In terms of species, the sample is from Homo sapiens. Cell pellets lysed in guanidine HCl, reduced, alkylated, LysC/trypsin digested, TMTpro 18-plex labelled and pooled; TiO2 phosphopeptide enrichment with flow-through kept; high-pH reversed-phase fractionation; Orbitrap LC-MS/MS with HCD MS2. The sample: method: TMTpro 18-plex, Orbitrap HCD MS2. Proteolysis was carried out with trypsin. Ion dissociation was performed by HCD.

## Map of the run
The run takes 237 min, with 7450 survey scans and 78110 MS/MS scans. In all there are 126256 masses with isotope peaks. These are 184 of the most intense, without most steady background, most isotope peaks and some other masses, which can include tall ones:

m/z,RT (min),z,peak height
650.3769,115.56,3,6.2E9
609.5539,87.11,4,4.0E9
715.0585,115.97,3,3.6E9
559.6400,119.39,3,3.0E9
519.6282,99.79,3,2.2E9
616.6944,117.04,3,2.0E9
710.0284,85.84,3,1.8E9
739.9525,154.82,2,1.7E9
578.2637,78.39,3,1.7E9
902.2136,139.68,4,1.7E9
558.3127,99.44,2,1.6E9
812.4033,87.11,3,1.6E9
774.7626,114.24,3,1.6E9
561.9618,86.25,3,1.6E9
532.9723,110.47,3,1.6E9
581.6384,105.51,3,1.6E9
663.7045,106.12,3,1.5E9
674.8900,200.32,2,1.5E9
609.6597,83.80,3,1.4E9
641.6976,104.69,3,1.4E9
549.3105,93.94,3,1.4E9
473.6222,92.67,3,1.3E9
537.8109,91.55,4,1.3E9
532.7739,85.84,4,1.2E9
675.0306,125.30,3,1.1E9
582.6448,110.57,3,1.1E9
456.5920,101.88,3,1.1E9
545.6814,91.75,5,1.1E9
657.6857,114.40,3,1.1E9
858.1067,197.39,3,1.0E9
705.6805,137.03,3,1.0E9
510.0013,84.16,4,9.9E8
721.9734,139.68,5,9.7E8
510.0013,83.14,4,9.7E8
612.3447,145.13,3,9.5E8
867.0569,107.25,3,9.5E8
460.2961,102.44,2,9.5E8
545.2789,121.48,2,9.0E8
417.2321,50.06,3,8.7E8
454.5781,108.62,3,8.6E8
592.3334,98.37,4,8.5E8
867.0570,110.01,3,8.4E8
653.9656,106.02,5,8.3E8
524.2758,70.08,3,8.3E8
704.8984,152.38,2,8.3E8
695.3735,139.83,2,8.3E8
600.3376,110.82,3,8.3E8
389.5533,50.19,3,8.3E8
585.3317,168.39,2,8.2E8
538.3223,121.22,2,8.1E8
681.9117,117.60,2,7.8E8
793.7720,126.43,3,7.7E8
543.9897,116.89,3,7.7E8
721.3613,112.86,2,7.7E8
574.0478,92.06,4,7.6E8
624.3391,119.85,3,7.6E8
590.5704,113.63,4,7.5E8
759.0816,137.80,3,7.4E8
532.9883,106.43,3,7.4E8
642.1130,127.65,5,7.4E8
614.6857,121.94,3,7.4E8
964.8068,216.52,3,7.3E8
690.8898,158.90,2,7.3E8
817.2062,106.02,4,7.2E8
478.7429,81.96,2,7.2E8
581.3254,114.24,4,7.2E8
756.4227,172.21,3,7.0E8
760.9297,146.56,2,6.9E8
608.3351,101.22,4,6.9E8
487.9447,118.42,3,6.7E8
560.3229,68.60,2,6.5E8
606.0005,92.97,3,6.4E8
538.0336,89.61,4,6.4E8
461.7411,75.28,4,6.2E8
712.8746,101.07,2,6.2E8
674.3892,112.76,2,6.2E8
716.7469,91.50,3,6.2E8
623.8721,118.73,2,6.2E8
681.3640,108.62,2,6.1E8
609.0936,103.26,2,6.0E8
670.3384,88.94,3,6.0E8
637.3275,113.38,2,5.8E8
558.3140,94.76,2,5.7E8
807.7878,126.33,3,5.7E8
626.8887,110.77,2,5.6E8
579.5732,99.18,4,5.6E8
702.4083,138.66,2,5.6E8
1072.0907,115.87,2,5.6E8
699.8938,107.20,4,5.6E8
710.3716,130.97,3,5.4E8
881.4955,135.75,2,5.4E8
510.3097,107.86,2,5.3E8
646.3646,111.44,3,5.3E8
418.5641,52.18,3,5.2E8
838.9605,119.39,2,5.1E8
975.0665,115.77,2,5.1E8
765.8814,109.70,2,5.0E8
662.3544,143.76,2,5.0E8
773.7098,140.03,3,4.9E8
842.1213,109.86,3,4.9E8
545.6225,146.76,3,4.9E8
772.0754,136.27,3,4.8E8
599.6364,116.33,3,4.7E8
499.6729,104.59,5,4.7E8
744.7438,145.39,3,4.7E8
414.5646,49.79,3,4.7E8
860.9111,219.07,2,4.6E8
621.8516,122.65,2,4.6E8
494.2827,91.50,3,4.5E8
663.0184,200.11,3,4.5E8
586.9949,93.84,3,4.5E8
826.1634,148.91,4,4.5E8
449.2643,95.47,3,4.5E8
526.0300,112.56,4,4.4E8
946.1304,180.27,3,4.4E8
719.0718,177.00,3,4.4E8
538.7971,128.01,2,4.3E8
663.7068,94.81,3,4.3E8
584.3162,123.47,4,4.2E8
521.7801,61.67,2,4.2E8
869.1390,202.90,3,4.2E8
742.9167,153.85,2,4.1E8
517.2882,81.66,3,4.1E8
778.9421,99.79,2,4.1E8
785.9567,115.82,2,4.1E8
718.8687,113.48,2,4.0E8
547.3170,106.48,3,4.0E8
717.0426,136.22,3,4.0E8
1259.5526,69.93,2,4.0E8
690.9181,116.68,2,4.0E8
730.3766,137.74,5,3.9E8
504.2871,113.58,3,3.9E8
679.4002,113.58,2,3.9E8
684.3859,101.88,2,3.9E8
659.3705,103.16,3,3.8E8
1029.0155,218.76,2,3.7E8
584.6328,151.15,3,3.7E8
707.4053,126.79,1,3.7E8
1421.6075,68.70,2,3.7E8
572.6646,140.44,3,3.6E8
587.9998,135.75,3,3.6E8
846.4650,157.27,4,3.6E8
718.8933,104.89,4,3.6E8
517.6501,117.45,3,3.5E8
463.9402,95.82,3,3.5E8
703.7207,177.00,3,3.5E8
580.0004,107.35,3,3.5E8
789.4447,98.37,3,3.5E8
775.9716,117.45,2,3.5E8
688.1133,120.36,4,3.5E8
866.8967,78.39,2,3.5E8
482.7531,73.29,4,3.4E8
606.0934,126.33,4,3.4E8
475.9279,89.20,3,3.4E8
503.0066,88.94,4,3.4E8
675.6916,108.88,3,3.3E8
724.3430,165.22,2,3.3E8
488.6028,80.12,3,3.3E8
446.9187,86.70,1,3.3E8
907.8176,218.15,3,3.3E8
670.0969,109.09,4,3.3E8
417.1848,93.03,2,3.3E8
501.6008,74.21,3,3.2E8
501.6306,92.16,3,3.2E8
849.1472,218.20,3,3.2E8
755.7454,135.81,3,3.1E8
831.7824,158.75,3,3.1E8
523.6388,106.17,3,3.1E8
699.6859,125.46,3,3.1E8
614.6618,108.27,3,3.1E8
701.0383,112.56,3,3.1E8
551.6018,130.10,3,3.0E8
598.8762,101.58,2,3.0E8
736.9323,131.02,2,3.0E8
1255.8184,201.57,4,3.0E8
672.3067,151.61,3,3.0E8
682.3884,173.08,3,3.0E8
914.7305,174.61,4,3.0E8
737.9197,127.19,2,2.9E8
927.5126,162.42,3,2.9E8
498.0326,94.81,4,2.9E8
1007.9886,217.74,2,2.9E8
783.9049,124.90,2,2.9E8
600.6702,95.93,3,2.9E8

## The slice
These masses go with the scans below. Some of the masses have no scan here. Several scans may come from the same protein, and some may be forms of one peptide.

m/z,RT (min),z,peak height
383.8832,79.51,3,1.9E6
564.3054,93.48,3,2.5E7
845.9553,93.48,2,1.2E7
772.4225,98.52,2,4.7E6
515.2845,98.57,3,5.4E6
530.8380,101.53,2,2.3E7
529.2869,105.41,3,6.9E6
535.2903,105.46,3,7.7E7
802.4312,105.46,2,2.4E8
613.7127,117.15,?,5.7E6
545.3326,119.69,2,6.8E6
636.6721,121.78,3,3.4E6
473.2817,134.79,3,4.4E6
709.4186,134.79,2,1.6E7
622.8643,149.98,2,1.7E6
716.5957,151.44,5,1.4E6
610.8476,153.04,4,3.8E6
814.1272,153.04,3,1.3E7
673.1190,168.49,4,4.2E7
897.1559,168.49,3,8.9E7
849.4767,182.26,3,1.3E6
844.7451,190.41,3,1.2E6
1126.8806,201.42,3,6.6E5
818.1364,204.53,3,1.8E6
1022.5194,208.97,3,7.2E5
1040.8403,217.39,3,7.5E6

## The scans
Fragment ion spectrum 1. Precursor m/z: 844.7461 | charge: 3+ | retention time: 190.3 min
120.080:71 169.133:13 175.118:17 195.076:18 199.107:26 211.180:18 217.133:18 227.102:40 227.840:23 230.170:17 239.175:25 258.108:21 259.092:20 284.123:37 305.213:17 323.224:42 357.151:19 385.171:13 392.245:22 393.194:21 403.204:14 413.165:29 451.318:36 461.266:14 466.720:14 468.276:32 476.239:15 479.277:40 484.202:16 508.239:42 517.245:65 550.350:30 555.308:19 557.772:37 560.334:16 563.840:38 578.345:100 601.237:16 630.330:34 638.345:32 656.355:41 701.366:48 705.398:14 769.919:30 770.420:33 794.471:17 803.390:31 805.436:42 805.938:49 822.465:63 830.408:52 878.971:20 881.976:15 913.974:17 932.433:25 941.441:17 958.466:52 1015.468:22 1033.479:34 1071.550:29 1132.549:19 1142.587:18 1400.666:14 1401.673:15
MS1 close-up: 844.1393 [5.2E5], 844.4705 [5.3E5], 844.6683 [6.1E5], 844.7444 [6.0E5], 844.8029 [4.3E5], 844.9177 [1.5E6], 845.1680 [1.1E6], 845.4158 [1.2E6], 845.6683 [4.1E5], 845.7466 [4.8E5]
Likeliest peptide: [+304.2071]-YSTM[+15.9949]ETVEEALQEAINNNR
Certainty: firm
Other possibilities: none
From: E3 ISG15--protein ligase HERC5 (HERC5, Q9UII4)
Assigned peaks: 175.118 (y1); 305.213 (intact tag); 403.204 (y3); 468.276 (b1); 517.245 (y4); 555.308 (b2); 630.330 (y5); 638.345 (b3-18); 656.355 (b3); 701.366 (y6); 803.390 (b4); 830.408 (y7); 932.433 (b5); 941.441 (y8-17); 958.466 (y8); 1015.468 (b6-18); 1033.479 (b6); 1071.550 (y9); 1132.549 (b7); 1142.587 (y10); 1400.666 (y12); 1401.673 (y12+i)

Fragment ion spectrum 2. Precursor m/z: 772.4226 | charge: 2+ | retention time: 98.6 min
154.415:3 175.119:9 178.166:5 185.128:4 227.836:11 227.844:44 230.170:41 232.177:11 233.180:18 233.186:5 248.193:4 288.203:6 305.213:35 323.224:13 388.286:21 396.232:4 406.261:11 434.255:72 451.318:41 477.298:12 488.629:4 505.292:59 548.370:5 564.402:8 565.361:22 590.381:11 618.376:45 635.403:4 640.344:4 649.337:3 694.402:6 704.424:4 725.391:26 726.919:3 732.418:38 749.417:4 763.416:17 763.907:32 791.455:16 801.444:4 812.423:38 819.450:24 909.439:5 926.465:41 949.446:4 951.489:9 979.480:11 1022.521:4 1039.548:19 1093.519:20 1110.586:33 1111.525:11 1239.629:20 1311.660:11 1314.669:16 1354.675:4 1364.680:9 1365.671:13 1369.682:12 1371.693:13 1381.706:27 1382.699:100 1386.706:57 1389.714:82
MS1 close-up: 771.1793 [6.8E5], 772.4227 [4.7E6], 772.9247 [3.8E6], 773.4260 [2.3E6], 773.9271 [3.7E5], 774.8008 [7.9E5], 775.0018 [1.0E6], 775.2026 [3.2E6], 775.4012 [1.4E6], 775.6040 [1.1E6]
Likeliest peptide: [+304.2071]-EALNSC[+57.0215]NK[+304.2071]
Certainty: firm
Other possibilities: none
From: Nucleolin (NCL, P19338)
Assigned peaks: 185.128 (AL internal); 305.213 (intact tag); 406.261 (a1); 434.255 (b1); 451.318 (y1); 477.298 (a2); 505.292 (b2); 565.361 (y2); 590.381 (a3); 618.376 (b3); 704.424 (a4); 725.391 (y3); 732.418 (b4); 763.416 (precursor-18^2); 763.907 (precursor-17^2); 791.455 (a5); 801.444 (b5-18); 812.423 (y4); 819.450 (b5); 909.439 (y5-17); 926.465 (y5); 951.489 (a6); 979.480 (b6); 1022.521 (y6-17); 1039.548 (y6); 1093.519 (b7); 1110.586 (y7)

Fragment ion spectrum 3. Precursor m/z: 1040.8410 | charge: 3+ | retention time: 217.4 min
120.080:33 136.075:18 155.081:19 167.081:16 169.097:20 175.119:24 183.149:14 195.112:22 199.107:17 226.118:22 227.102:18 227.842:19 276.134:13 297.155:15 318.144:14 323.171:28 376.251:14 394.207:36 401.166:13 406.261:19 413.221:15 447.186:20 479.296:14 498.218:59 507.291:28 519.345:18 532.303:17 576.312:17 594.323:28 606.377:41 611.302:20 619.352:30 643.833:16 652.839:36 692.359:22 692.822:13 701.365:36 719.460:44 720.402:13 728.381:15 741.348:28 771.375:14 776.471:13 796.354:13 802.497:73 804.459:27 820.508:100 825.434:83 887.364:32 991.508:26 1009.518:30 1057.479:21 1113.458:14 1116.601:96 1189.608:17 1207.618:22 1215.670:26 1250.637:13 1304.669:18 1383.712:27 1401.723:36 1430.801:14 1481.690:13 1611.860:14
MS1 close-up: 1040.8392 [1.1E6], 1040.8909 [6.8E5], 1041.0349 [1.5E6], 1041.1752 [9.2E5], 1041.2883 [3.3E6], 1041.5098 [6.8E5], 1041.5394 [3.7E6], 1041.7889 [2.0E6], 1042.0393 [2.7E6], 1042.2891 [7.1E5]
Likeliest peptide: [+304.2071]-ASS[+79.9663]PC[+57.0215]PEFEQFQIVPAVETPYLAR
Certainty: fair
Other possibilities: [+304.2071]-AS[+79.9663]SPC[+57.0215]PEFEQFQIVPAVETPYLAR [speculative]
The peaks do not settle the modification site.
From: Kinesin-like protein KIF1B (KIF1B, O60333)
Assigned peaks for the leading candidate: 120.080 (F immonium); 136.075 (Y immonium); 175.119 (y1); 376.251 (b1); 532.303 (b3-98); 619.352 (y5); 720.402 (y6); 887.364 (b5); 1113.458 (b7); 1116.601 (y10); 1215.670 (y11)

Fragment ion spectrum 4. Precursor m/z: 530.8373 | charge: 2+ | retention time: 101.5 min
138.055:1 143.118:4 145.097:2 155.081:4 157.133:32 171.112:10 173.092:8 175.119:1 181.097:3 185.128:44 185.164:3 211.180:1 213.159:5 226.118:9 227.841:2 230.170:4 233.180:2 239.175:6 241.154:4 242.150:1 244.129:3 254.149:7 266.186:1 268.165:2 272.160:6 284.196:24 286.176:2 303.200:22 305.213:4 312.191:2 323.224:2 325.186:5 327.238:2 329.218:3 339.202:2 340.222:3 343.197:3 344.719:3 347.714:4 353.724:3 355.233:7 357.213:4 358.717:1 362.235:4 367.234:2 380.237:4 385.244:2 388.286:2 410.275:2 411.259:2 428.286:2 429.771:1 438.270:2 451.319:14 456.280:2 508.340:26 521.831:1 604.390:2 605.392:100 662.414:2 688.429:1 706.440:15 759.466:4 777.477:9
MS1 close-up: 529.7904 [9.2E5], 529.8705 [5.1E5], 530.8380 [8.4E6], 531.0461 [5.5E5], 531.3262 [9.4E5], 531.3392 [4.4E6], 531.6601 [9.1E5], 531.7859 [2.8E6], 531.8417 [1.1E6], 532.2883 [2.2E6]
Likeliest peptide: ALVATPGK[+304.2071]
Certainty: firm
Other possibilities: none
From: Nucleolin (NCL, P19338)
Assigned peaks: 143.118 (VA-28 internal); 145.097 (AT-28 internal); 155.081 (PG internal); 157.133 (a2); 171.112 (VA internal); 173.092 (AT internal); 185.128 (b2); 185.164 (LV-28 internal); 213.159 (LV internal); 254.149 (VAT-18 internal); 266.186 (b3-18); 272.160 (VAT internal); 284.196 (b3); 305.213 (intact tag); 327.238 (a4); 344.719 (y4-18^2); 353.724 (y4^2); 355.233 (b4); 380.237 (y5-18^2); 385.244 (LVAT internal); 428.286 (a5); 429.771 (y6-18^2); 438.270 (b5-18); 451.319 (y1); 456.280 (b5); 508.340 (y2); 521.831 (precursor-18^2); 605.392 (y3); 688.429 (y4-18); 706.440 (y4); 759.466 (y5-18); 777.477 (y5)

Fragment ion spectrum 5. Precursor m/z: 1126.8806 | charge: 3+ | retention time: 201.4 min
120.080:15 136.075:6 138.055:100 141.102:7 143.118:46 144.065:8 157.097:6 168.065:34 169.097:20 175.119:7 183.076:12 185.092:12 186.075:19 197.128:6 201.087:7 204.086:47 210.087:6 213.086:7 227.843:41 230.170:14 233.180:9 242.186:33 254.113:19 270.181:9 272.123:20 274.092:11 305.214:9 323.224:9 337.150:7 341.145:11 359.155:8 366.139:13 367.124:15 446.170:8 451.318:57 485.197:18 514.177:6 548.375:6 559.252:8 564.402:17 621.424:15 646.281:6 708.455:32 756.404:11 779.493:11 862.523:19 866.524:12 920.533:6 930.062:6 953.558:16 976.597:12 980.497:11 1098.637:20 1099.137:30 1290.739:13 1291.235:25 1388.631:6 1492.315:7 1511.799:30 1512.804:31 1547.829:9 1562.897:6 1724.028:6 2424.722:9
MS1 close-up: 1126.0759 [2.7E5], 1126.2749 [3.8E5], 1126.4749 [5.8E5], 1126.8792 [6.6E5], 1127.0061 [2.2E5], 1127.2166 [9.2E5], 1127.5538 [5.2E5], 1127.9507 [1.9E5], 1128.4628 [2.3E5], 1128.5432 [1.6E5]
Likeliest peptide: [+42.0106]-ASASSGPSSSVGFSSFDPAVPSC[+57.0215]TLSSASGIK[+304.2071]
Certainty: good
Other possibilities: none
From: Isoform 2 of Phosphatidylinositol 4-phosphate 5-kinase type-1 alpha (PIP5K1A, Q99755-2)
Assigned peaks: 120.080 (F immonium); 183.076 (b2-18); 201.087 (b2); 254.113 (b3-18); 272.123 (b3); 305.214 (intact tag); 341.145 (b4-18); 359.155 (b4); 446.170 (PSC[+57.0215]T internal); 451.318 (y1); 485.197 (b6-18); 559.252 (PSC[+57.0215]TL internal); 564.402 (y2); 621.424 (y3); 646.281 (PSC[+57.0215]TLS internal); 708.455 (y4); 756.404 (y12^2); 779.493 (y5); 866.524 (y6); 953.558 (y7); 1511.799 (y12); 1512.804 (y12+i)

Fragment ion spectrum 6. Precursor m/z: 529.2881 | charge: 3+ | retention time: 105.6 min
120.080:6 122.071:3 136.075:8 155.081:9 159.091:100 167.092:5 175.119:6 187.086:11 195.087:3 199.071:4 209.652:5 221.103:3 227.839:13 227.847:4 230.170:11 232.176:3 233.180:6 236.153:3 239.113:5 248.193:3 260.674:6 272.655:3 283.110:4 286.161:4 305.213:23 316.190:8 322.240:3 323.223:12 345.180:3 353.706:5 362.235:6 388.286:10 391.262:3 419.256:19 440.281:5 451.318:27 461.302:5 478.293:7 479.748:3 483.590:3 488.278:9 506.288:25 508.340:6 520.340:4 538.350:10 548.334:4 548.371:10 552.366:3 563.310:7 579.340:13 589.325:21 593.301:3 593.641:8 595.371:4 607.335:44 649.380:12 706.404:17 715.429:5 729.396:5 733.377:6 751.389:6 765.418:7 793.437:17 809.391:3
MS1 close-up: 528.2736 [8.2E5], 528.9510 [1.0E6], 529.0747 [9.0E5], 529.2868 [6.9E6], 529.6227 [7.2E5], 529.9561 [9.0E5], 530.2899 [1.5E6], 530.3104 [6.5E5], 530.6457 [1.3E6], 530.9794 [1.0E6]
Likeliest peptide: [+304.2071]-NSTWSGE[-18.0106]SK[+304.2071]
Certainty: tentative
Other possibilities: [+304.2071]-NSTWSGES[-18.0106]K[+304.2071] [speculative]
The peaks do not settle the modification site.
From: Nucleolin (NCL, P19338)
Assigned peaks for the leading candidate: 159.091 (W immonium); 199.071 (E[-18.0106]S internal); 260.674 (y2-18^2); 305.213 (intact tag); 316.190 (y3-18^2); 353.706 (y4^2); 391.262 (a1); 419.256 (b1); 451.318 (y1); 478.293 (a2); 488.278 (b2-18); 506.288 (b2); 520.340 (y2-18); 538.350 (y2); 579.340 (a3); 589.325 (b3-18); 607.335 (b3); 649.380 (y3); 706.404 (y4); 793.437 (y5)

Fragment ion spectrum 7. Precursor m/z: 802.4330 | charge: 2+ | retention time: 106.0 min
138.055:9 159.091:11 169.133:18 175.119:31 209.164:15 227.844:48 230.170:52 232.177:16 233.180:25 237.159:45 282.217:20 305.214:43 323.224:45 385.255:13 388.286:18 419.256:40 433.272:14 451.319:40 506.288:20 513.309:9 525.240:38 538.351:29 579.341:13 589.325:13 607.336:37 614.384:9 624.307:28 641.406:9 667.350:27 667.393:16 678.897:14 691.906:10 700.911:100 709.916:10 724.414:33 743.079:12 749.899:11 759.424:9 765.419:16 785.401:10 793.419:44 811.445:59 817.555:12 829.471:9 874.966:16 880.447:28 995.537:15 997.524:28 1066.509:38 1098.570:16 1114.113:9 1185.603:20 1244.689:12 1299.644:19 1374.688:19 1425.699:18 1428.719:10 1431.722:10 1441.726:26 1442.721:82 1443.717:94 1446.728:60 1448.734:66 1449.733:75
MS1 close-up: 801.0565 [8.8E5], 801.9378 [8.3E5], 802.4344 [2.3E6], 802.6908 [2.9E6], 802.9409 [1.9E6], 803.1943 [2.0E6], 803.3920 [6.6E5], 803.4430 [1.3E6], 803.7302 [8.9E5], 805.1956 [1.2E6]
Likeliest peptide: [+304.2071]-NSTWSGESK[+304.2071]
Certainty: firm
Other possibilities: none
From: Nucleolin (NCL, P19338)
Assigned peaks: 159.091 (W immonium); 305.214 (intact tag); 419.256 (b1); 451.319 (y1); 506.288 (b2); 538.351 (y2); 579.341 (a3); 589.325 (b3-18); 607.336 (b3); 667.393 (y3); 724.414 (y4); 765.419 (a4); 793.419 (b4); 811.445 (y5); 880.447 (b5); 997.524 (y6); 1066.509 (b7); 1098.570 (y7); 1185.603 (y8)

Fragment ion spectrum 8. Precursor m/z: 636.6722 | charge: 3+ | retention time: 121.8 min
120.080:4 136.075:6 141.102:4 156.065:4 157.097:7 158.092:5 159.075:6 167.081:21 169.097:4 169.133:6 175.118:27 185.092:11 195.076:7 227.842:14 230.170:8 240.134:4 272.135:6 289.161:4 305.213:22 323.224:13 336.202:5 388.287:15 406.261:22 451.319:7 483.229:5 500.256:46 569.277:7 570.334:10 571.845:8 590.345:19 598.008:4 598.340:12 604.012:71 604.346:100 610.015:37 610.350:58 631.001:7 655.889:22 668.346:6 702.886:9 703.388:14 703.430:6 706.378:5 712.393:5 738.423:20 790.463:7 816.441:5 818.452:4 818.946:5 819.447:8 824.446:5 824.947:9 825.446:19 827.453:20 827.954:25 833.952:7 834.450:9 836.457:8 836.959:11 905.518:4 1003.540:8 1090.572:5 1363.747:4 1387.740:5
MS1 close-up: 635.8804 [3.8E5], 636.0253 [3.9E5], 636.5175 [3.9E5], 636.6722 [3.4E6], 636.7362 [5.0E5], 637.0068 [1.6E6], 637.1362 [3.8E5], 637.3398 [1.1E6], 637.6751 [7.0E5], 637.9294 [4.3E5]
Likeliest peptide: [+304.2071]-TPSISPVRVS[+79.9663]PNNR
Certainty: firm
Other possibilities: none
From: Catenin delta-2 (CTNND2, Q9UQB3)
Assigned peaks: 158.092 (y1-17); 175.118 (y1); 272.135 (y2-17); 289.161 (y2); 305.213 (intact tag); 406.261 (b1); 483.229 (y4-17); 500.256 (y4); 569.277 (y5-98); 571.845 (b8^2); 590.345 (b3); 604.012 (precursor-98^3); 604.346 (precursor-98^3+i); 631.001 (precursor-17^3); 655.889 (b10-98^2); 668.346 (y6-98); 702.886 (y13-98^2); 703.388 (y13-98^2+i); 703.430 (b4); 790.463 (b5); 818.452 (b13-98^2); 818.946 (b13-98^2+i); 819.447 (b13-98^2+2i); 824.446 (y7-98)

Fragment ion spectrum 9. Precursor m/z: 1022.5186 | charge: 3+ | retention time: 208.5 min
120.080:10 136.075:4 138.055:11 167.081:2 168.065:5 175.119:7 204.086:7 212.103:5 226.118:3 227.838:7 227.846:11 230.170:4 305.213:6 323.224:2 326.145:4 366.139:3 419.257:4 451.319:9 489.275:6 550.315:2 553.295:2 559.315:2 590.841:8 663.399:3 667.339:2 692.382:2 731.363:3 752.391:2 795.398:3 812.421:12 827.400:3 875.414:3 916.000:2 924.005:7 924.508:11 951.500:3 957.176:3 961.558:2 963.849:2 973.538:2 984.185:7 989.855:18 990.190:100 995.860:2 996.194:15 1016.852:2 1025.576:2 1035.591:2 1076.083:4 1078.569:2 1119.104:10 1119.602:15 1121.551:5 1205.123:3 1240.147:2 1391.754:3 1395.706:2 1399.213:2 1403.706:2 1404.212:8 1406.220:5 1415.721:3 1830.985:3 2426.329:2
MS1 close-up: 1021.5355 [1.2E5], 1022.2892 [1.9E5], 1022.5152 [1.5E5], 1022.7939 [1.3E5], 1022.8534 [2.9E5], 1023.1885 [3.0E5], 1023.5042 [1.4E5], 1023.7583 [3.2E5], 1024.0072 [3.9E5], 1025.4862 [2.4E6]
Likeliest peptide: [+304.2071]-NAS[+79.9663]GDSGFVPNNILDIVRPPESGLGR
Certainty: good
Other possibilities: none
From: Epidermal growth factor receptor kinase substrate 8 (EPS8, Q12929)
Assigned peaks: 120.080 (F immonium); 175.119 (y1); 305.213 (intact tag); 326.145 (PNN internal); 419.257 (b1); 489.275 (y5); 559.315 (b3-98); 590.841 (y11^2); 667.339 (PNNILD internal); 731.363 (b5-98); 795.398 (y8-17); 812.421 (y8); 875.414 (b7-98); 924.005 (y17^2); 924.508 (y17^2+i); 951.500 (y9-17); 973.538 (y18^2); 989.855 (precursor-98^3); 1078.569 (b18-98^2); 1119.104 (y21^2); 1119.602 (y21^2+i); 1121.551 (b9-98); 1205.123 (y23^2); 1240.147 (b21-98^2); 1391.754 (y13-17)

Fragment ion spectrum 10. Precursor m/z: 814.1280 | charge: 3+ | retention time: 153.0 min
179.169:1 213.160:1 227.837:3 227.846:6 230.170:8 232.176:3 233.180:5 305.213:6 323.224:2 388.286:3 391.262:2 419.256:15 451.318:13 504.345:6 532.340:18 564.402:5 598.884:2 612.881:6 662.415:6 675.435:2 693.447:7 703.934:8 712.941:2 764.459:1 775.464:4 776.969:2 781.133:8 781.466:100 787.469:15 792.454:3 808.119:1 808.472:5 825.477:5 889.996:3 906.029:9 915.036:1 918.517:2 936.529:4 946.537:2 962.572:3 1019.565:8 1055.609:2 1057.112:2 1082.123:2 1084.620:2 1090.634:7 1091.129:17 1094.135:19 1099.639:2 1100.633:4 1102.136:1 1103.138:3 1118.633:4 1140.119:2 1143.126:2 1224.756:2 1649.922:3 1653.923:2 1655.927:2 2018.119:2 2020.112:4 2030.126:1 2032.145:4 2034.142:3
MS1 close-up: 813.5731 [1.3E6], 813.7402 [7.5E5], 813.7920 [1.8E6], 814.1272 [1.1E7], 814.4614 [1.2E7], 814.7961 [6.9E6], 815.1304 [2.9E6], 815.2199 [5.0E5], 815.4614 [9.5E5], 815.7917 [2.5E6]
Likeliest peptide: [+304.2071]-NLPYK[+304.2071]VT[+79.9663]QDELK[+304.2071]
Certainty: firm
Other possibilities: none
From: Nucleolin (NCL, P19338)
Assigned peaks: 305.213 (intact tag); 391.262 (a1); 419.256 (b1); 451.318 (y1); 504.345 (a2); 532.340 (b2); 564.402 (y2); 612.881 (b5^2); 662.415 (b6^2); 675.435 (y3-18); 693.447 (y3); 703.934 (b7-98^2); 764.459 (a4); 781.466 (precursor-98^3); 792.454 (b4); 808.119 (precursor-18^3); 808.472 (y4); 825.477 (b9-98^2); 889.996 (b10-98^2); 906.029 (y10-98^2); 918.517 (y5-18); 936.529 (y5); 946.537 (b11-98^2); 962.572 (y11-98^2); 1019.565 (y6-98); 1118.633 (y7-98); 1224.756 (b5)

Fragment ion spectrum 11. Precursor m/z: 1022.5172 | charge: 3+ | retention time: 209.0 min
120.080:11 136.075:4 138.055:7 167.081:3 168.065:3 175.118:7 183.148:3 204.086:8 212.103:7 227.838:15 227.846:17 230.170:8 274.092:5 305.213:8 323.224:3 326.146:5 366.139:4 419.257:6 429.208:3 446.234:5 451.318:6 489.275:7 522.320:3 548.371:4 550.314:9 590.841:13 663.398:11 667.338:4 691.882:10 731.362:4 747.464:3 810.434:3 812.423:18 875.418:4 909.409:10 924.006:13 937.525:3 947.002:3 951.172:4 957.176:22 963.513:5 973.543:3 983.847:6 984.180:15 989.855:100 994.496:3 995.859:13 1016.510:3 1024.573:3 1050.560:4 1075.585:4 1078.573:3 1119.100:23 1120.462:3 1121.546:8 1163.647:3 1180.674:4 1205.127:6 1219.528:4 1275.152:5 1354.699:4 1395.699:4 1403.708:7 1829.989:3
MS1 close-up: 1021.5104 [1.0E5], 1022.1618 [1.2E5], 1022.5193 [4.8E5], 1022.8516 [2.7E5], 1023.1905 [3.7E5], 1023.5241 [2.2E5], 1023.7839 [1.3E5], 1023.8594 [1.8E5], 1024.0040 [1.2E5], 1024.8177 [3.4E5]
The same precursor as scan 9. The peaks in common include scan 9's y1, y5, y8, y11^2, y17^2, y18^2, y21^2 and y23^2.
Likeliest peptide: [+304.2071]-NAS[+79.9663]GDSGFVPNNILDIVRPPESGLGR
Certainty: good
Other possibilities: none
From: Epidermal growth factor receptor kinase substrate 8 (EPS8, Q12929)
Assigned peaks: 120.080 (F immonium); 175.118 (y1); 212.103 (PN internal); 305.213 (intact tag); 326.146 (PNN internal); 419.257 (b1); 489.275 (y5); 590.841 (y11^2); 667.338 (PNNILD internal); 731.362 (b5-98); 812.423 (y8); 875.418 (b7-98); 924.006 (y17^2); 973.543 (y18^2); 989.855 (precursor-98^3); 1016.510 (precursor-18^3); 1050.560 (y10-17); 1075.585 (y20^2); 1078.573 (b18-98^2); 1119.100 (y21^2); 1120.462 (b8); 1121.546 (b9-98); 1163.647 (y11-17); 1180.674 (y11); 1205.127 (y23^2); 1219.528 (b9); 1275.152 (y25-98^2); 1829.989 (y17-17)

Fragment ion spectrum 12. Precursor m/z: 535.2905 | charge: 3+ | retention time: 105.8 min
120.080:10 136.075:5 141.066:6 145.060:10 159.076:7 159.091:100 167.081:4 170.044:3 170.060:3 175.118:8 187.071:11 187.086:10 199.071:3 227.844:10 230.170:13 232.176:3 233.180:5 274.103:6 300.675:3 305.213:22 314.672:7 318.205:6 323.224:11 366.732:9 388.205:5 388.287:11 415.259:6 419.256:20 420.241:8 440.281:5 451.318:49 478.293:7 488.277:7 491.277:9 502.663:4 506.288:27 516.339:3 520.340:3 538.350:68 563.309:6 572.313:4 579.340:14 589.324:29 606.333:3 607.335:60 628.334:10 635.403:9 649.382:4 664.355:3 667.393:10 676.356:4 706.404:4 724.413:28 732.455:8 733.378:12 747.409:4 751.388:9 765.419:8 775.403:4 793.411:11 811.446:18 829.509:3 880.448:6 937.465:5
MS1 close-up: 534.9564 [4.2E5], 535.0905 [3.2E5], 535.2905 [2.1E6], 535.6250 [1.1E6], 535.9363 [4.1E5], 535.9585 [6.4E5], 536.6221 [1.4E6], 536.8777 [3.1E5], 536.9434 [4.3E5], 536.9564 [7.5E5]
The same neutral mass as scan 7, in a different charge state and at about the same time. Recurring here: scan 7's b3, b4, b5, y1, y2, y3, y4 and y5.
Likeliest peptide: [+304.2071]-NSTWSGESK[+304.2071]
Certainty: firm
Other possibilities: none
From: Nucleolin (NCL, P19338)
Assigned peaks: 145.060 (SG internal); 159.076 (GE-28 internal); 159.091 (W immonium); 187.071 (GE internal); 274.103 (SGE internal); 305.213 (intact tag); 419.256 (b1); 451.318 (y1); 478.293 (a2); 488.277 (b2-18); 506.288 (b2); 520.340 (y2-18); 538.350 (y2); 579.340 (a3); 589.324 (b3-18); 607.335 (b3); 649.382 (y3-18); 667.393 (y3); 706.404 (y4-18); 724.413 (y4); 765.419 (a4); 775.403 (b4-18); 793.411 (b4); 811.446 (y5); 880.448 (b5); 937.465 (b6)

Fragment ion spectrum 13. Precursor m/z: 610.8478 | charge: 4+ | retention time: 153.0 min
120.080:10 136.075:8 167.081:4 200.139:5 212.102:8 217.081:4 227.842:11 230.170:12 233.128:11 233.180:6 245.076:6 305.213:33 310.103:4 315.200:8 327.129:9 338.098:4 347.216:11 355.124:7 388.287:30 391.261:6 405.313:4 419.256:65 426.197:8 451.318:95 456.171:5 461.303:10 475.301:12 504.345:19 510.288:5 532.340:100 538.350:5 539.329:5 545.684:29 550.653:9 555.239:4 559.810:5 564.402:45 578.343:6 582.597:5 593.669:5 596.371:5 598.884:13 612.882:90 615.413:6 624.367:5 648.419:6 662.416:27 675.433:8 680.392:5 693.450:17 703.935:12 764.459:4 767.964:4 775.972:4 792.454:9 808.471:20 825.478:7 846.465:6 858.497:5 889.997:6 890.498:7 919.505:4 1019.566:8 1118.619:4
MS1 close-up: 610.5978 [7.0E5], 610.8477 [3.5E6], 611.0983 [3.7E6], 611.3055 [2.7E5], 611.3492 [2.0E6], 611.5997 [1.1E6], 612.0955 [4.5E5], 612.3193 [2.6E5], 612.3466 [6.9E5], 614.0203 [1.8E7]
The same neutral mass as scan 10, at another charge and at about the same time. Recurring here: that scan's b2, b4, b5^2, b6^2, y1, y2, y3 and y4.
Likeliest peptide: [+304.2071]-NLPYK[+304.2071]VT[+79.9663]QDELK[+304.2071]
Certainty: firm
Other possibilities: none
From: Nucleolin (NCL, P19338)
Assigned peaks: 136.075 (Y immonium); 217.081 (DE-28 internal); 245.076 (DE internal); 305.213 (intact tag); 391.261 (a1); 419.256 (b1); 451.318 (y1); 504.345 (a2); 510.288 (y6-98^2); 532.340 (b2); 564.402 (y2); 596.371 (YK[+304.2071] internal); 612.882 (b5^2); 662.416 (b6^2); 675.433 (y3-18); 693.450 (y3); 703.935 (b7-98^2); 764.459 (a4); 767.964 (b8-98^2); 775.972 (y8-98^2); 792.454 (b4); 808.471 (y4); 825.478 (b9-98^2); 889.997 (b10-98^2); 890.498 (b10-98^2+i); 919.505 (y5-17); 1019.566 (y6-98)

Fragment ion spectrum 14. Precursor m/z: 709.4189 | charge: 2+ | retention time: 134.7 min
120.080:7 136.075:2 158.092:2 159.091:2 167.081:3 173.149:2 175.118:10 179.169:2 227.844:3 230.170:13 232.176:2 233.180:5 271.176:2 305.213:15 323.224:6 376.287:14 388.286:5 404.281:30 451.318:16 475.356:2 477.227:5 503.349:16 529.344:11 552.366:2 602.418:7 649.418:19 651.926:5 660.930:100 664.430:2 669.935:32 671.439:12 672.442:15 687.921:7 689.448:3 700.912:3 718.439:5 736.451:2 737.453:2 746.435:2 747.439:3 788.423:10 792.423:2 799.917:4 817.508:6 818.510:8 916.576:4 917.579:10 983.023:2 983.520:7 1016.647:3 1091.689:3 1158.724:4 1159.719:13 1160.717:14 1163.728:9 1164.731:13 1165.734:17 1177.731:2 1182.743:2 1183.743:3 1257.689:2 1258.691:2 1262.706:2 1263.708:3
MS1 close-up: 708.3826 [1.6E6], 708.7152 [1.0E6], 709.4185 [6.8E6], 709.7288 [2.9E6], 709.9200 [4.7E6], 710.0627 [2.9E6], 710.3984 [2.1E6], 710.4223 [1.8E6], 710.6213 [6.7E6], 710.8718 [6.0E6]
Likeliest peptide: [+304.2071]-VVVS[+79.9663]PTK[+304.2071]
Certainty: good
Other possibilities: none
From: Nucleolin (NCL, P19338)
Assigned peaks: 305.213 (intact tag); 376.287 (a1); 404.281 (b1); 451.318 (y1); 475.356 (a2); 503.349 (b2); 552.366 (y2); 602.418 (b3); 649.418 (y3); 671.439 (b4-98); 718.439 (y4-98); 817.508 (y5-98); 916.576 (y6-98)

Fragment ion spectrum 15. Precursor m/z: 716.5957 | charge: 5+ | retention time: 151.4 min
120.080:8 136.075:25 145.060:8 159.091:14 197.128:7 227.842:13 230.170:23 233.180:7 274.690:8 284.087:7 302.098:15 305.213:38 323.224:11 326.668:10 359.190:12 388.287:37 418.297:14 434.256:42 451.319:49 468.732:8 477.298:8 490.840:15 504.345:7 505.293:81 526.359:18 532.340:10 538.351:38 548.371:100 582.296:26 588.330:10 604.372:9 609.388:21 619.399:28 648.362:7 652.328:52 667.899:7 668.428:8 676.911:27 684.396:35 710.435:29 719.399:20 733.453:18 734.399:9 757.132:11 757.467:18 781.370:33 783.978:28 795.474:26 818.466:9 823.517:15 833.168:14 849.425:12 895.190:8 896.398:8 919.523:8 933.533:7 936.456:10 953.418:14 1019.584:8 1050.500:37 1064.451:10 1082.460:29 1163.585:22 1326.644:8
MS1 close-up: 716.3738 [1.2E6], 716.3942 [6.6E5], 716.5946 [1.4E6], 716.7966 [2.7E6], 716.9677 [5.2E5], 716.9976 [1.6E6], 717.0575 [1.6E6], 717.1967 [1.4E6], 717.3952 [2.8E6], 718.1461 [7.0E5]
Likeliest peptide: [+304.2071]-EAM[+15.9949]EDGEIDGNK[+304.2071]VTLDWAK[+304.2071]PK[+304.2071]
Certainty: firm
Other possibilities: none
From: Nucleolin (NCL, P19338)
Assigned peaks: 159.091 (W immonium); 274.690 (y2^2); 284.087 (EDG-18 internal); 302.098 (EDG internal); 305.213 (intact tag); 434.256 (b1); 451.319 (y1); 477.298 (a2); 490.840 (y3^2); 504.345 (AK[+304.2071] internal); 505.293 (b2); 526.359 (y4^2); 548.371 (y2); 588.330 (b3-64); 604.372 (GNK[+304.2071] internal); 619.399 (y5^2); 652.328 (b3); 676.911 (y6^2); 719.399 (DGNK[+304.2071] internal); 733.453 (y7^2); 757.132 (y12^3); 757.467 (y12^3+i); 781.370 (b4); 783.978 (y8^2); 795.474 (y13^3); 833.168 (y14^3); 895.190 (y16^3); 896.398 (b5); 933.533 (y17^3); 953.418 (b6); 1064.451 (b7-18); 1082.460 (b7)
Probable second peptide in the scan: [+304.2071]-INSDDSNLYLTASK[+304.2071], charge 3, m/z 717.06; its peaks: 532.340 (b2); 538.351 (y2); 609.388 (y3); 710.435 (y4); 734.399 (b4); 823.517 (y5); 849.425 (b5); 936.456 (b6); 1050.500 (b7); 1163.585 (b8); 1326.644 (b9)

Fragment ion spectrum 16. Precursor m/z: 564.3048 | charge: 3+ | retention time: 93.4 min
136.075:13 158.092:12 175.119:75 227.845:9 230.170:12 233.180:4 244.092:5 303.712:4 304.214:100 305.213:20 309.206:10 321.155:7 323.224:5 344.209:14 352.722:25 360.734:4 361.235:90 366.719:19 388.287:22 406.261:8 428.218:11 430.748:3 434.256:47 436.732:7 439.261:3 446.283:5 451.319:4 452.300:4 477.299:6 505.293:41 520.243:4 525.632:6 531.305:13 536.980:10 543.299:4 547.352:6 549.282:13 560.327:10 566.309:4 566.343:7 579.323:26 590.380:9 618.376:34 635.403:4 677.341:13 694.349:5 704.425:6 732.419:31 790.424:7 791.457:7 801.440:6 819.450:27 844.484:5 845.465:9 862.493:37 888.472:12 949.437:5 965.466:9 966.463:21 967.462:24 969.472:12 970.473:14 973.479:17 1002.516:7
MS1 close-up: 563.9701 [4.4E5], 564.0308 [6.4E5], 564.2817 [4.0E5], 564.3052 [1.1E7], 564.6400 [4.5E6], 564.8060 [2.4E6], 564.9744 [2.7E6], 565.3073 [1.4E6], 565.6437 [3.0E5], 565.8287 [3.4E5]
Relative to scan 2, this peptide measures about 147.06 Da heavier. Recurring here: scan 2's b1, b2, b3, b4 and b5.
Likeliest peptide: [+304.2071]-EALNSC[+47.9847]NK[+304.2071]R
Certainty: good
Other possibilities: none
From: Nucleolin (NCL, P19338)
Assigned peaks: 158.092 (y1-17); 175.119 (y1); 304.214 (y2^2); 305.213 (intact tag); 352.722 (y3-17^2); 361.235 (y3^2); 406.261 (a1); 428.218 (y4-17^2); 434.256 (b1); 436.732 (y4^2); 477.299 (a2); 505.293 (b2); 547.352 (NK[+304.2071] internal); 590.380 (a3); 618.376 (b3); 704.425 (a4); 732.419 (b4); 791.457 (a5); 801.440 (b5-18); 819.450 (b5)

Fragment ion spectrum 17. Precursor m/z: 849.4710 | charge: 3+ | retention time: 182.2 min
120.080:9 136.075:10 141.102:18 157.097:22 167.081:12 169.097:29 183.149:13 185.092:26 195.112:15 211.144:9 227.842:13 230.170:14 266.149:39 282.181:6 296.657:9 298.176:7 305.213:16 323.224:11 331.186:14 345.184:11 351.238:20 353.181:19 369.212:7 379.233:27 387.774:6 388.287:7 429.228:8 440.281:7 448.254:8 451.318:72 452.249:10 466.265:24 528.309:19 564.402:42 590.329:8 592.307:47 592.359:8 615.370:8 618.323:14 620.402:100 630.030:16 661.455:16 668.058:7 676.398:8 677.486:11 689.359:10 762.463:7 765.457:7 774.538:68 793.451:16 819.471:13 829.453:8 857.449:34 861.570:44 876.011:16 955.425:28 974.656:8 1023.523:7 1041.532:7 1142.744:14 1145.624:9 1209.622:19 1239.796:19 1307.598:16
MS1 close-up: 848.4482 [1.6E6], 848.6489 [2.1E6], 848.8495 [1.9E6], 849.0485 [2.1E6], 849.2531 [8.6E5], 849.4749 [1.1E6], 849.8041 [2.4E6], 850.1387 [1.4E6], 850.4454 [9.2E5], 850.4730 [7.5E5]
Likeliest peptide: [+304.2071]-M[+15.9949]AS[+79.9663]PPAPSPAPPAISPIIK[+304.2071]
Certainty: firm
Other possibilities: none
From: Cdc42 effector protein 1 (CDC42EP1, Q00587)
Assigned peaks: 141.102 (PA-28 internal); 157.097 (PS-28 internal); 167.081 (PS-18 internal); 169.097 (PA internal); 183.149 (PI-28 internal); 185.092 (PS internal); 195.112 (PP internal); 211.144 (PI internal); 266.149 (PPA internal); 282.181 (PAI internal); 298.176 (ISP internal); 305.213 (intact tag); 353.181 (PAPS internal); 369.212 (PAIS internal); 379.233 (PPAI internal); 387.774 (y4^2); 451.318 (y1); 452.249 (b1); 466.265 (PPAIS internal); 564.402 (y2); 592.307 (b3-98); 620.402 (y9^2); 677.486 (y3); 689.359 (b4-98); 774.538 (y4); 857.449 (b6-98); 861.570 (y5); 955.425 (b6); 974.656 (y6); 1041.532 (b8-98); 1142.744 (y8); 1209.622 (b10-98); 1239.796 (y9); 1307.598 (b10)

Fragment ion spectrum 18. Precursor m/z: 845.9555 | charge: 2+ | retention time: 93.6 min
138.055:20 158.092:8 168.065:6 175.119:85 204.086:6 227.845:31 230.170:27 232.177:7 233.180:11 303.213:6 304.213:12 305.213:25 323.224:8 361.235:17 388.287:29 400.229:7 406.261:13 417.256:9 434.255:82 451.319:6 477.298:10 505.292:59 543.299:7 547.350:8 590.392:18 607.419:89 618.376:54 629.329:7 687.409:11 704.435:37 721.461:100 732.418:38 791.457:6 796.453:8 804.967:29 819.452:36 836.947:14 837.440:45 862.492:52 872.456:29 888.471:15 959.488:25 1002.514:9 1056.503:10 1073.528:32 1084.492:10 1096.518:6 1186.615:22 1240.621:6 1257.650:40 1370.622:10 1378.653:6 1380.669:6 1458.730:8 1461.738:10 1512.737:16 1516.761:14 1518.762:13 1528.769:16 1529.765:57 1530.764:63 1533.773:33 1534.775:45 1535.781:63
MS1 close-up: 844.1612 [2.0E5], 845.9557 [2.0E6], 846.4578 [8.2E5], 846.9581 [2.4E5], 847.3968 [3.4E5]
The same neutral mass as scan 16, at another charge and at about the same time. The peaks in common include that scan's b1, b2, b3, b4, b5 and y1.
Likeliest peptide: [+304.2071]-EALNSC[+47.9847]NK[+304.2071]R
Certainty: good
Other possibilities: none
From: Nucleolin (NCL, P19338)
Assigned peaks: 158.092 (y1-17); 175.119 (y1); 305.213 (intact tag); 406.261 (a1); 434.255 (b1); 477.298 (a2); 505.292 (b2); 547.350 (NK[+304.2071] internal); 607.419 (y2); 618.376 (b3); 629.329 (y8^2); 704.435 (y3-17); 721.461 (y3); 732.418 (b4); 791.457 (a5); 819.452 (b5); 836.947 (precursor-18^2); 837.440 (precursor-17^2); 872.456 (y4); 959.488 (y5); 1056.503 (y6-17); 1073.528 (y6); 1084.492 (b7); 1186.615 (y7); 1240.621 (y8-17); 1257.650 (y8)

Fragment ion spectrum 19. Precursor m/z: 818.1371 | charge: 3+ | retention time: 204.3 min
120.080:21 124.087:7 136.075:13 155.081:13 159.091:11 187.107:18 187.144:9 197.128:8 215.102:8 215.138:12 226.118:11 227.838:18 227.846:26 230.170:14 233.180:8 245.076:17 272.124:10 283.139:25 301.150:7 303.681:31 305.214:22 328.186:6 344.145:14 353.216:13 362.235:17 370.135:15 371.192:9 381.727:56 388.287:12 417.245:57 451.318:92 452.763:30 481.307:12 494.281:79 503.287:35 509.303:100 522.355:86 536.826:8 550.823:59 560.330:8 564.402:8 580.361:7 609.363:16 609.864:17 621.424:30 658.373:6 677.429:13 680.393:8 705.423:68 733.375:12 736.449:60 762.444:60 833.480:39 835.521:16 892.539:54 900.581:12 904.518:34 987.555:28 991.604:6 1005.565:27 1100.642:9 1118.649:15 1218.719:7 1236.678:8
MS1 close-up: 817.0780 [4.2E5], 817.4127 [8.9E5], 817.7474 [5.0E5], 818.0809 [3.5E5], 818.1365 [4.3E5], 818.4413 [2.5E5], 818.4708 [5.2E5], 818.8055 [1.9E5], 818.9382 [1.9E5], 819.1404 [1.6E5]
Likeliest peptide: [+304.2071]-GFPVGAATLVDEVGVDVAK[+304.2071]
Certainty: firm
Other possibilities: none
From: Trifunctional enzyme subunit alpha, mitochondrial (HADHA, P40939)
Assigned peaks: 120.080 (F immonium); 187.107 (VD-28 internal); 187.144 (TL-28 internal); 197.128 (PV internal); 215.102 (VD internal); 215.138 (TL internal); 245.076 (DE internal); 272.124 (GVD internal); 301.150 (GAAT internal); 305.214 (intact tag); 328.186 (LVD internal); 344.145 (VDE internal); 362.235 (b1); 371.192 (VGVD internal); 451.318 (y1); 481.307 (a2); 509.303 (b2); 522.355 (y2); 621.424 (y3); 677.429 (a4); 705.423 (b4); 736.449 (y4); 762.444 (b5); 833.480 (b6); 835.521 (y5); 892.539 (y6); 904.518 (b7); 987.555 (b8-18); 991.604 (y7); 1005.565 (b8); 1100.642 (b9-18); 1118.649 (b9)

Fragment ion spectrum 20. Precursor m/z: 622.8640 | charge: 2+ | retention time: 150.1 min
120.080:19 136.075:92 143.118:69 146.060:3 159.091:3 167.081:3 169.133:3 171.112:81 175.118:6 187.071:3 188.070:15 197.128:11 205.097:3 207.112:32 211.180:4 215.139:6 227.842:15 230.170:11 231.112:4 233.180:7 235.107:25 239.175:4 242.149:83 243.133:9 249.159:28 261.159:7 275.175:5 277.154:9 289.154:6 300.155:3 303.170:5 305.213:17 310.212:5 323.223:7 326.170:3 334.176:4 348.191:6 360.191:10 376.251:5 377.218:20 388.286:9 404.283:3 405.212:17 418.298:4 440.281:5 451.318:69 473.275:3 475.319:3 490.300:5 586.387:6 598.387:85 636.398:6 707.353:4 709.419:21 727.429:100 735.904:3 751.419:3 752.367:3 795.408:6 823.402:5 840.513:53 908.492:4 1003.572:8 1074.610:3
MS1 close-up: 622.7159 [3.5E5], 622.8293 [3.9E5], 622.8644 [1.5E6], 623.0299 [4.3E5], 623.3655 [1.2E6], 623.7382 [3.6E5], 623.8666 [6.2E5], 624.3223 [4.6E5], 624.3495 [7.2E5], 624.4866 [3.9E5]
Likeliest peptide: GIAYIEFK[+304.2071]
Certainty: firm
Other possibilities: none
From: Nucleolin (NCL, P19338)
Assigned peaks: 120.080 (F immonium); 136.075 (Y immonium); 143.118 (a2); 171.112 (b2); 207.112 (AY-28 internal); 215.139 (IE-28 internal); 235.107 (AY internal); 242.149 (b3); 243.133 (IE internal); 249.159 (YI-28 internal); 277.154 (YI internal); 305.213 (intact tag); 348.191 (IAY internal); 377.218 (a4); 405.212 (b4); 451.318 (y1); 598.387 (y2); 709.419 (y3-18); 727.429 (y3); 840.513 (y4); 1003.572 (y5); 1074.610 (y6)

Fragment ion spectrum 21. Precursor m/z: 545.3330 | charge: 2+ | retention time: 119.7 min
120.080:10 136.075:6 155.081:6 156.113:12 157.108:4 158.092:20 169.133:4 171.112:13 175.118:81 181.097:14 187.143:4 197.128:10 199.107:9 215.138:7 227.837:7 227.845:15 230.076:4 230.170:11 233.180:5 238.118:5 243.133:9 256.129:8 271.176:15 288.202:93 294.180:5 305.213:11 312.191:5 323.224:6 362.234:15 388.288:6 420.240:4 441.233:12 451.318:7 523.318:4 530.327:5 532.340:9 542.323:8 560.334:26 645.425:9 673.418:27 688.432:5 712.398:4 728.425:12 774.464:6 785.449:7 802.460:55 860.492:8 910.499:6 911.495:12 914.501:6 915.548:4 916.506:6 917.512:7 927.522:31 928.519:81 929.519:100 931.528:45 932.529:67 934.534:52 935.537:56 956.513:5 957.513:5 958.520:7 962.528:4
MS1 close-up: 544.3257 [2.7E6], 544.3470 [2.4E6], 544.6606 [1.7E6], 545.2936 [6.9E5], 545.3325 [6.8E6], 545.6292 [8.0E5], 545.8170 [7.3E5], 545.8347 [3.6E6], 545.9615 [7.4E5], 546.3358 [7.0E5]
Likeliest peptide: [+304.2071]-GPTLELR
Certainty: firm
Other possibilities: none
From: DNA polymerase subunit gamma-2 (POLG2, Q9UHN1)
Assigned peaks: 157.108 (y1-18); 158.092 (y1-17); 175.118 (y1); 271.176 (y2-17); 288.202 (y2); 294.180 (PTL-18 internal); 305.213 (intact tag); 312.191 (PTL internal); 362.234 (b1); 441.233 (PTLE internal); 530.327 (y4); 532.340 (a3); 542.323 (b3-18); 560.334 (b3); 645.425 (a4); 673.418 (b4); 728.425 (y6); 774.464 (a5); 802.460 (b5); 915.548 (b6)

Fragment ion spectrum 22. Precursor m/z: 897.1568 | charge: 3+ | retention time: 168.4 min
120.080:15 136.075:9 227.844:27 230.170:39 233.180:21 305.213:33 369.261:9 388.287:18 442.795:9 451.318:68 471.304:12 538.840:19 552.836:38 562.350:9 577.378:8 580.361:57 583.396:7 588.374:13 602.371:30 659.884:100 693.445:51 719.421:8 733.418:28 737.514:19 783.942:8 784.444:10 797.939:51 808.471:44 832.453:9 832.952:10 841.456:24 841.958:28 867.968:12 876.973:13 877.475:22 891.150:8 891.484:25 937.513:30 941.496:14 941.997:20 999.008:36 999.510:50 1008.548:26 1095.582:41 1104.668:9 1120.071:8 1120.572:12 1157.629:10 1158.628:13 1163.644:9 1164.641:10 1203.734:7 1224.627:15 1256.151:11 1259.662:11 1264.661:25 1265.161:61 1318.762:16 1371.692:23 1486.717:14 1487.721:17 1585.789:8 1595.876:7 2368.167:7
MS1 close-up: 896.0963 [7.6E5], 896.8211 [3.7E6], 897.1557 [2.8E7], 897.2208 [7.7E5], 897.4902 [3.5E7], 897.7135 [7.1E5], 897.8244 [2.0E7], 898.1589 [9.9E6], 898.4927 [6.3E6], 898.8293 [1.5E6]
Likeliest peptide: [+304.2071]-K[+304.2071]FGYVDFESAEDLEK[+304.2071]
Certainty: firm
Other possibilities: none
From: Nucleolin (NCL, P19338)
Assigned peaks: 120.080 (F immonium); 136.075 (Y immonium); 305.213 (intact tag); 369.261 (b1^2); 442.795 (b2^2); 451.318 (y1); 471.304 (b3^2); 552.836 (b4^2); 562.350 (y2-18); 580.361 (y2); 602.371 (b5^2); 659.884 (b6^2); 693.445 (y3); 733.418 (b7^2); 737.514 (b1); 797.939 (b8^2); 808.471 (y4); 832.453 (b9-18^2); 832.952 (b9-18^2+i); 841.456 (b9^2); 841.958 (b9^2+i); 867.968 (b10-18^2); 876.973 (b10^2); 877.475 (b10^2+i); 891.150 (precursor-18^3); 891.484 (precursor-17^3); 937.513 (y5); 941.496 (b11^2); 941.997 (b11^2+i); 999.008 (b12^2); 999.510 (b12^2+i); 1008.548 (y6); 1095.582 (y7); 1104.668 (b4); 1120.071 (b14^2); 1120.572 (b14^2+i); 1203.734 (b5); 1224.627 (y8); 1318.762 (b6); 1371.692 (y9); 1486.717 (y10); 1487.721 (y10+i); 1585.789 (y11)

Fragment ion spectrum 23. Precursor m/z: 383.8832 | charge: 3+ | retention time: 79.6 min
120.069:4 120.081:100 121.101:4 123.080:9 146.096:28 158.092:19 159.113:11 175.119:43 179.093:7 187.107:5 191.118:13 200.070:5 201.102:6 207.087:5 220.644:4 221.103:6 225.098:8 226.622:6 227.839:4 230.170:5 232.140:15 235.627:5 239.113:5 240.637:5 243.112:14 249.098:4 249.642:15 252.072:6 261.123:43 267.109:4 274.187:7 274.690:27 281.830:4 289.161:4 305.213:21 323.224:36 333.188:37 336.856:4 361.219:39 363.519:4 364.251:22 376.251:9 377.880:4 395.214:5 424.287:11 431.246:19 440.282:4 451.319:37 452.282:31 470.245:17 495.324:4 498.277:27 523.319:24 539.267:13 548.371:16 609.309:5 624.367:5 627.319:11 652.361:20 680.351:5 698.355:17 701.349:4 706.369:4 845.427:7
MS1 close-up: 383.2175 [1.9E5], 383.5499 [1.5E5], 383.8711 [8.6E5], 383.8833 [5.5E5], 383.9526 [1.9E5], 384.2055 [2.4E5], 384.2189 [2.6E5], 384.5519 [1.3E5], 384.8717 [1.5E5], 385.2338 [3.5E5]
Likeliest peptide: [+304.2071]-FAEHSVR
Certainty: firm
Other possibilities: none
From: Evolutionarily conserved signaling intermediate in Toll pathway, mitochondrial (ECSIT, Q9BQ95)
Assigned peaks: 120.081 (F immonium); 158.092 (y1-17); 159.113 (SV-28 internal); 175.119 (y1); 187.107 (SV internal); 207.087 (HS-18 internal); 225.098 (HS internal); 239.113 (EH-28 internal); 240.637 (y4-18^2); 249.098 (EH-18 internal); 249.642 (y4^2); 267.109 (EH internal); 274.187 (y2); 305.213 (intact tag); 361.219 (y3); 377.880 (precursor-18^3); 395.214 (b4^2); 424.287 (a1); 452.282 (b1); 495.324 (a2); 498.277 (y4); 523.319 (b2); 609.309 (y5-18); 624.367 (a3); 627.319 (y5); 652.361 (b3); 680.351 (y6-18); 698.355 (y6)

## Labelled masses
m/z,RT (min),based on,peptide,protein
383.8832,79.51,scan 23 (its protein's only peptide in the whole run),[+304.2071]-FAEHSVR,ECSIT (rests on one peptide)
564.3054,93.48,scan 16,[+304.2071]-EALNSC[+47.9847]NK[+304.2071]R,NCL
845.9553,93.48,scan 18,[+304.2071]-EALNSC[+47.9847]NK[+304.2071]R,NCL
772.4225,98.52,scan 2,[+304.2071]-EALNSC[+57.0215]NK[+304.2071],NCL
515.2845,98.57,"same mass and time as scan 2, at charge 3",[+304.2071]-EALNSC[+57.0215]NK[+304.2071],NCL
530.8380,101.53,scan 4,ALVATPGK[+304.2071],NCL
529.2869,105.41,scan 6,[+304.2071]-NSTWSGE[-18.0106]SK[+304.2071] (site uncertain),NCL
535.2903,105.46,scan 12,[+304.2071]-NSTWSGESK[+304.2071],NCL
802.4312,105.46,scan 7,[+304.2071]-NSTWSGESK[+304.2071],NCL
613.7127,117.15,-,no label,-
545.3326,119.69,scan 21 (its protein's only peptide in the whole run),[+304.2071]-GPTLELR,POLG2 (rests on one peptide)
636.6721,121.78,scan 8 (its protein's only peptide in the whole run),[+304.2071]-TPSISPVRVS[+79.9663]PNNR,CTNND2 (rests on one peptide)
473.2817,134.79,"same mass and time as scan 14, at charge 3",[+304.2071]-VVVS[+79.9663]PTK[+304.2071],NCL
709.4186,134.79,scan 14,[+304.2071]-VVVS[+79.9663]PTK[+304.2071],NCL
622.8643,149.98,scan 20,GIAYIEFK[+304.2071],NCL
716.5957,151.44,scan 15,[+304.2071]-EAM[+15.9949]EDGEIDGNK[+304.2071]VTLDWAK[+304.2071]PK[+304.2071],NCL
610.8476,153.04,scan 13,[+304.2071]-NLPYK[+304.2071]VT[+79.9663]QDELK[+304.2071],NCL
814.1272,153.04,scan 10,[+304.2071]-NLPYK[+304.2071]VT[+79.9663]QDELK[+304.2071],NCL
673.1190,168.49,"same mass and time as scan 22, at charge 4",[+304.2071]-K[+304.2071]FGYVDFESAEDLEK[+304.2071],NCL
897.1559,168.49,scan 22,[+304.2071]-K[+304.2071]FGYVDFESAEDLEK[+304.2071],NCL
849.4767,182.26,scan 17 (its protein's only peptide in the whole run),[+304.2071]-M[+15.9949]AS[+79.9663]PPAPSPAPPAISPIIK[+304.2071],CDC42EP1 (rests on one peptide)
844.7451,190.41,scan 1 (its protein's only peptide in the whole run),[+304.2071]-YSTM[+15.9949]ETVEEALQEAINNNR,HERC5 (rests on one peptide)
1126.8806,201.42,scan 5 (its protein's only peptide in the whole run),[+42.0106]-ASASSGPSSSVGFSSFDPAVPSC[+57.0215]TLSSASGIK[+304.2071],PIP5K1A (rests on one peptide)
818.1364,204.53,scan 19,[+304.2071]-GFPVGAATLVDEVGVDVAK[+304.2071],HADHA
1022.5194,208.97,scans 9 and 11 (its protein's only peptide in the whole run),[+304.2071]-NAS[+79.9663]GDSGFVPNNILDIVRPPESGLGR,EPS8 (rests on one peptide)
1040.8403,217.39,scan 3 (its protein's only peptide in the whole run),[+304.2071]-ASS[+79.9663]PC[+57.0215]PEFEQFQIVPAVETPYLAR (site uncertain),KIF1B (rests on one peptide)

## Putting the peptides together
- Scans 2, 4, 6, 7, 10, 12, 13, 14, 15, 16, 18, 20 and 22: 9 peptides of Nucleolin (NCL, P19338). These scans cover residues 64-70, 117-124, 348-362, 399-410, 430-437, 478-486, 538-546 and 628-648 of its 710 residues.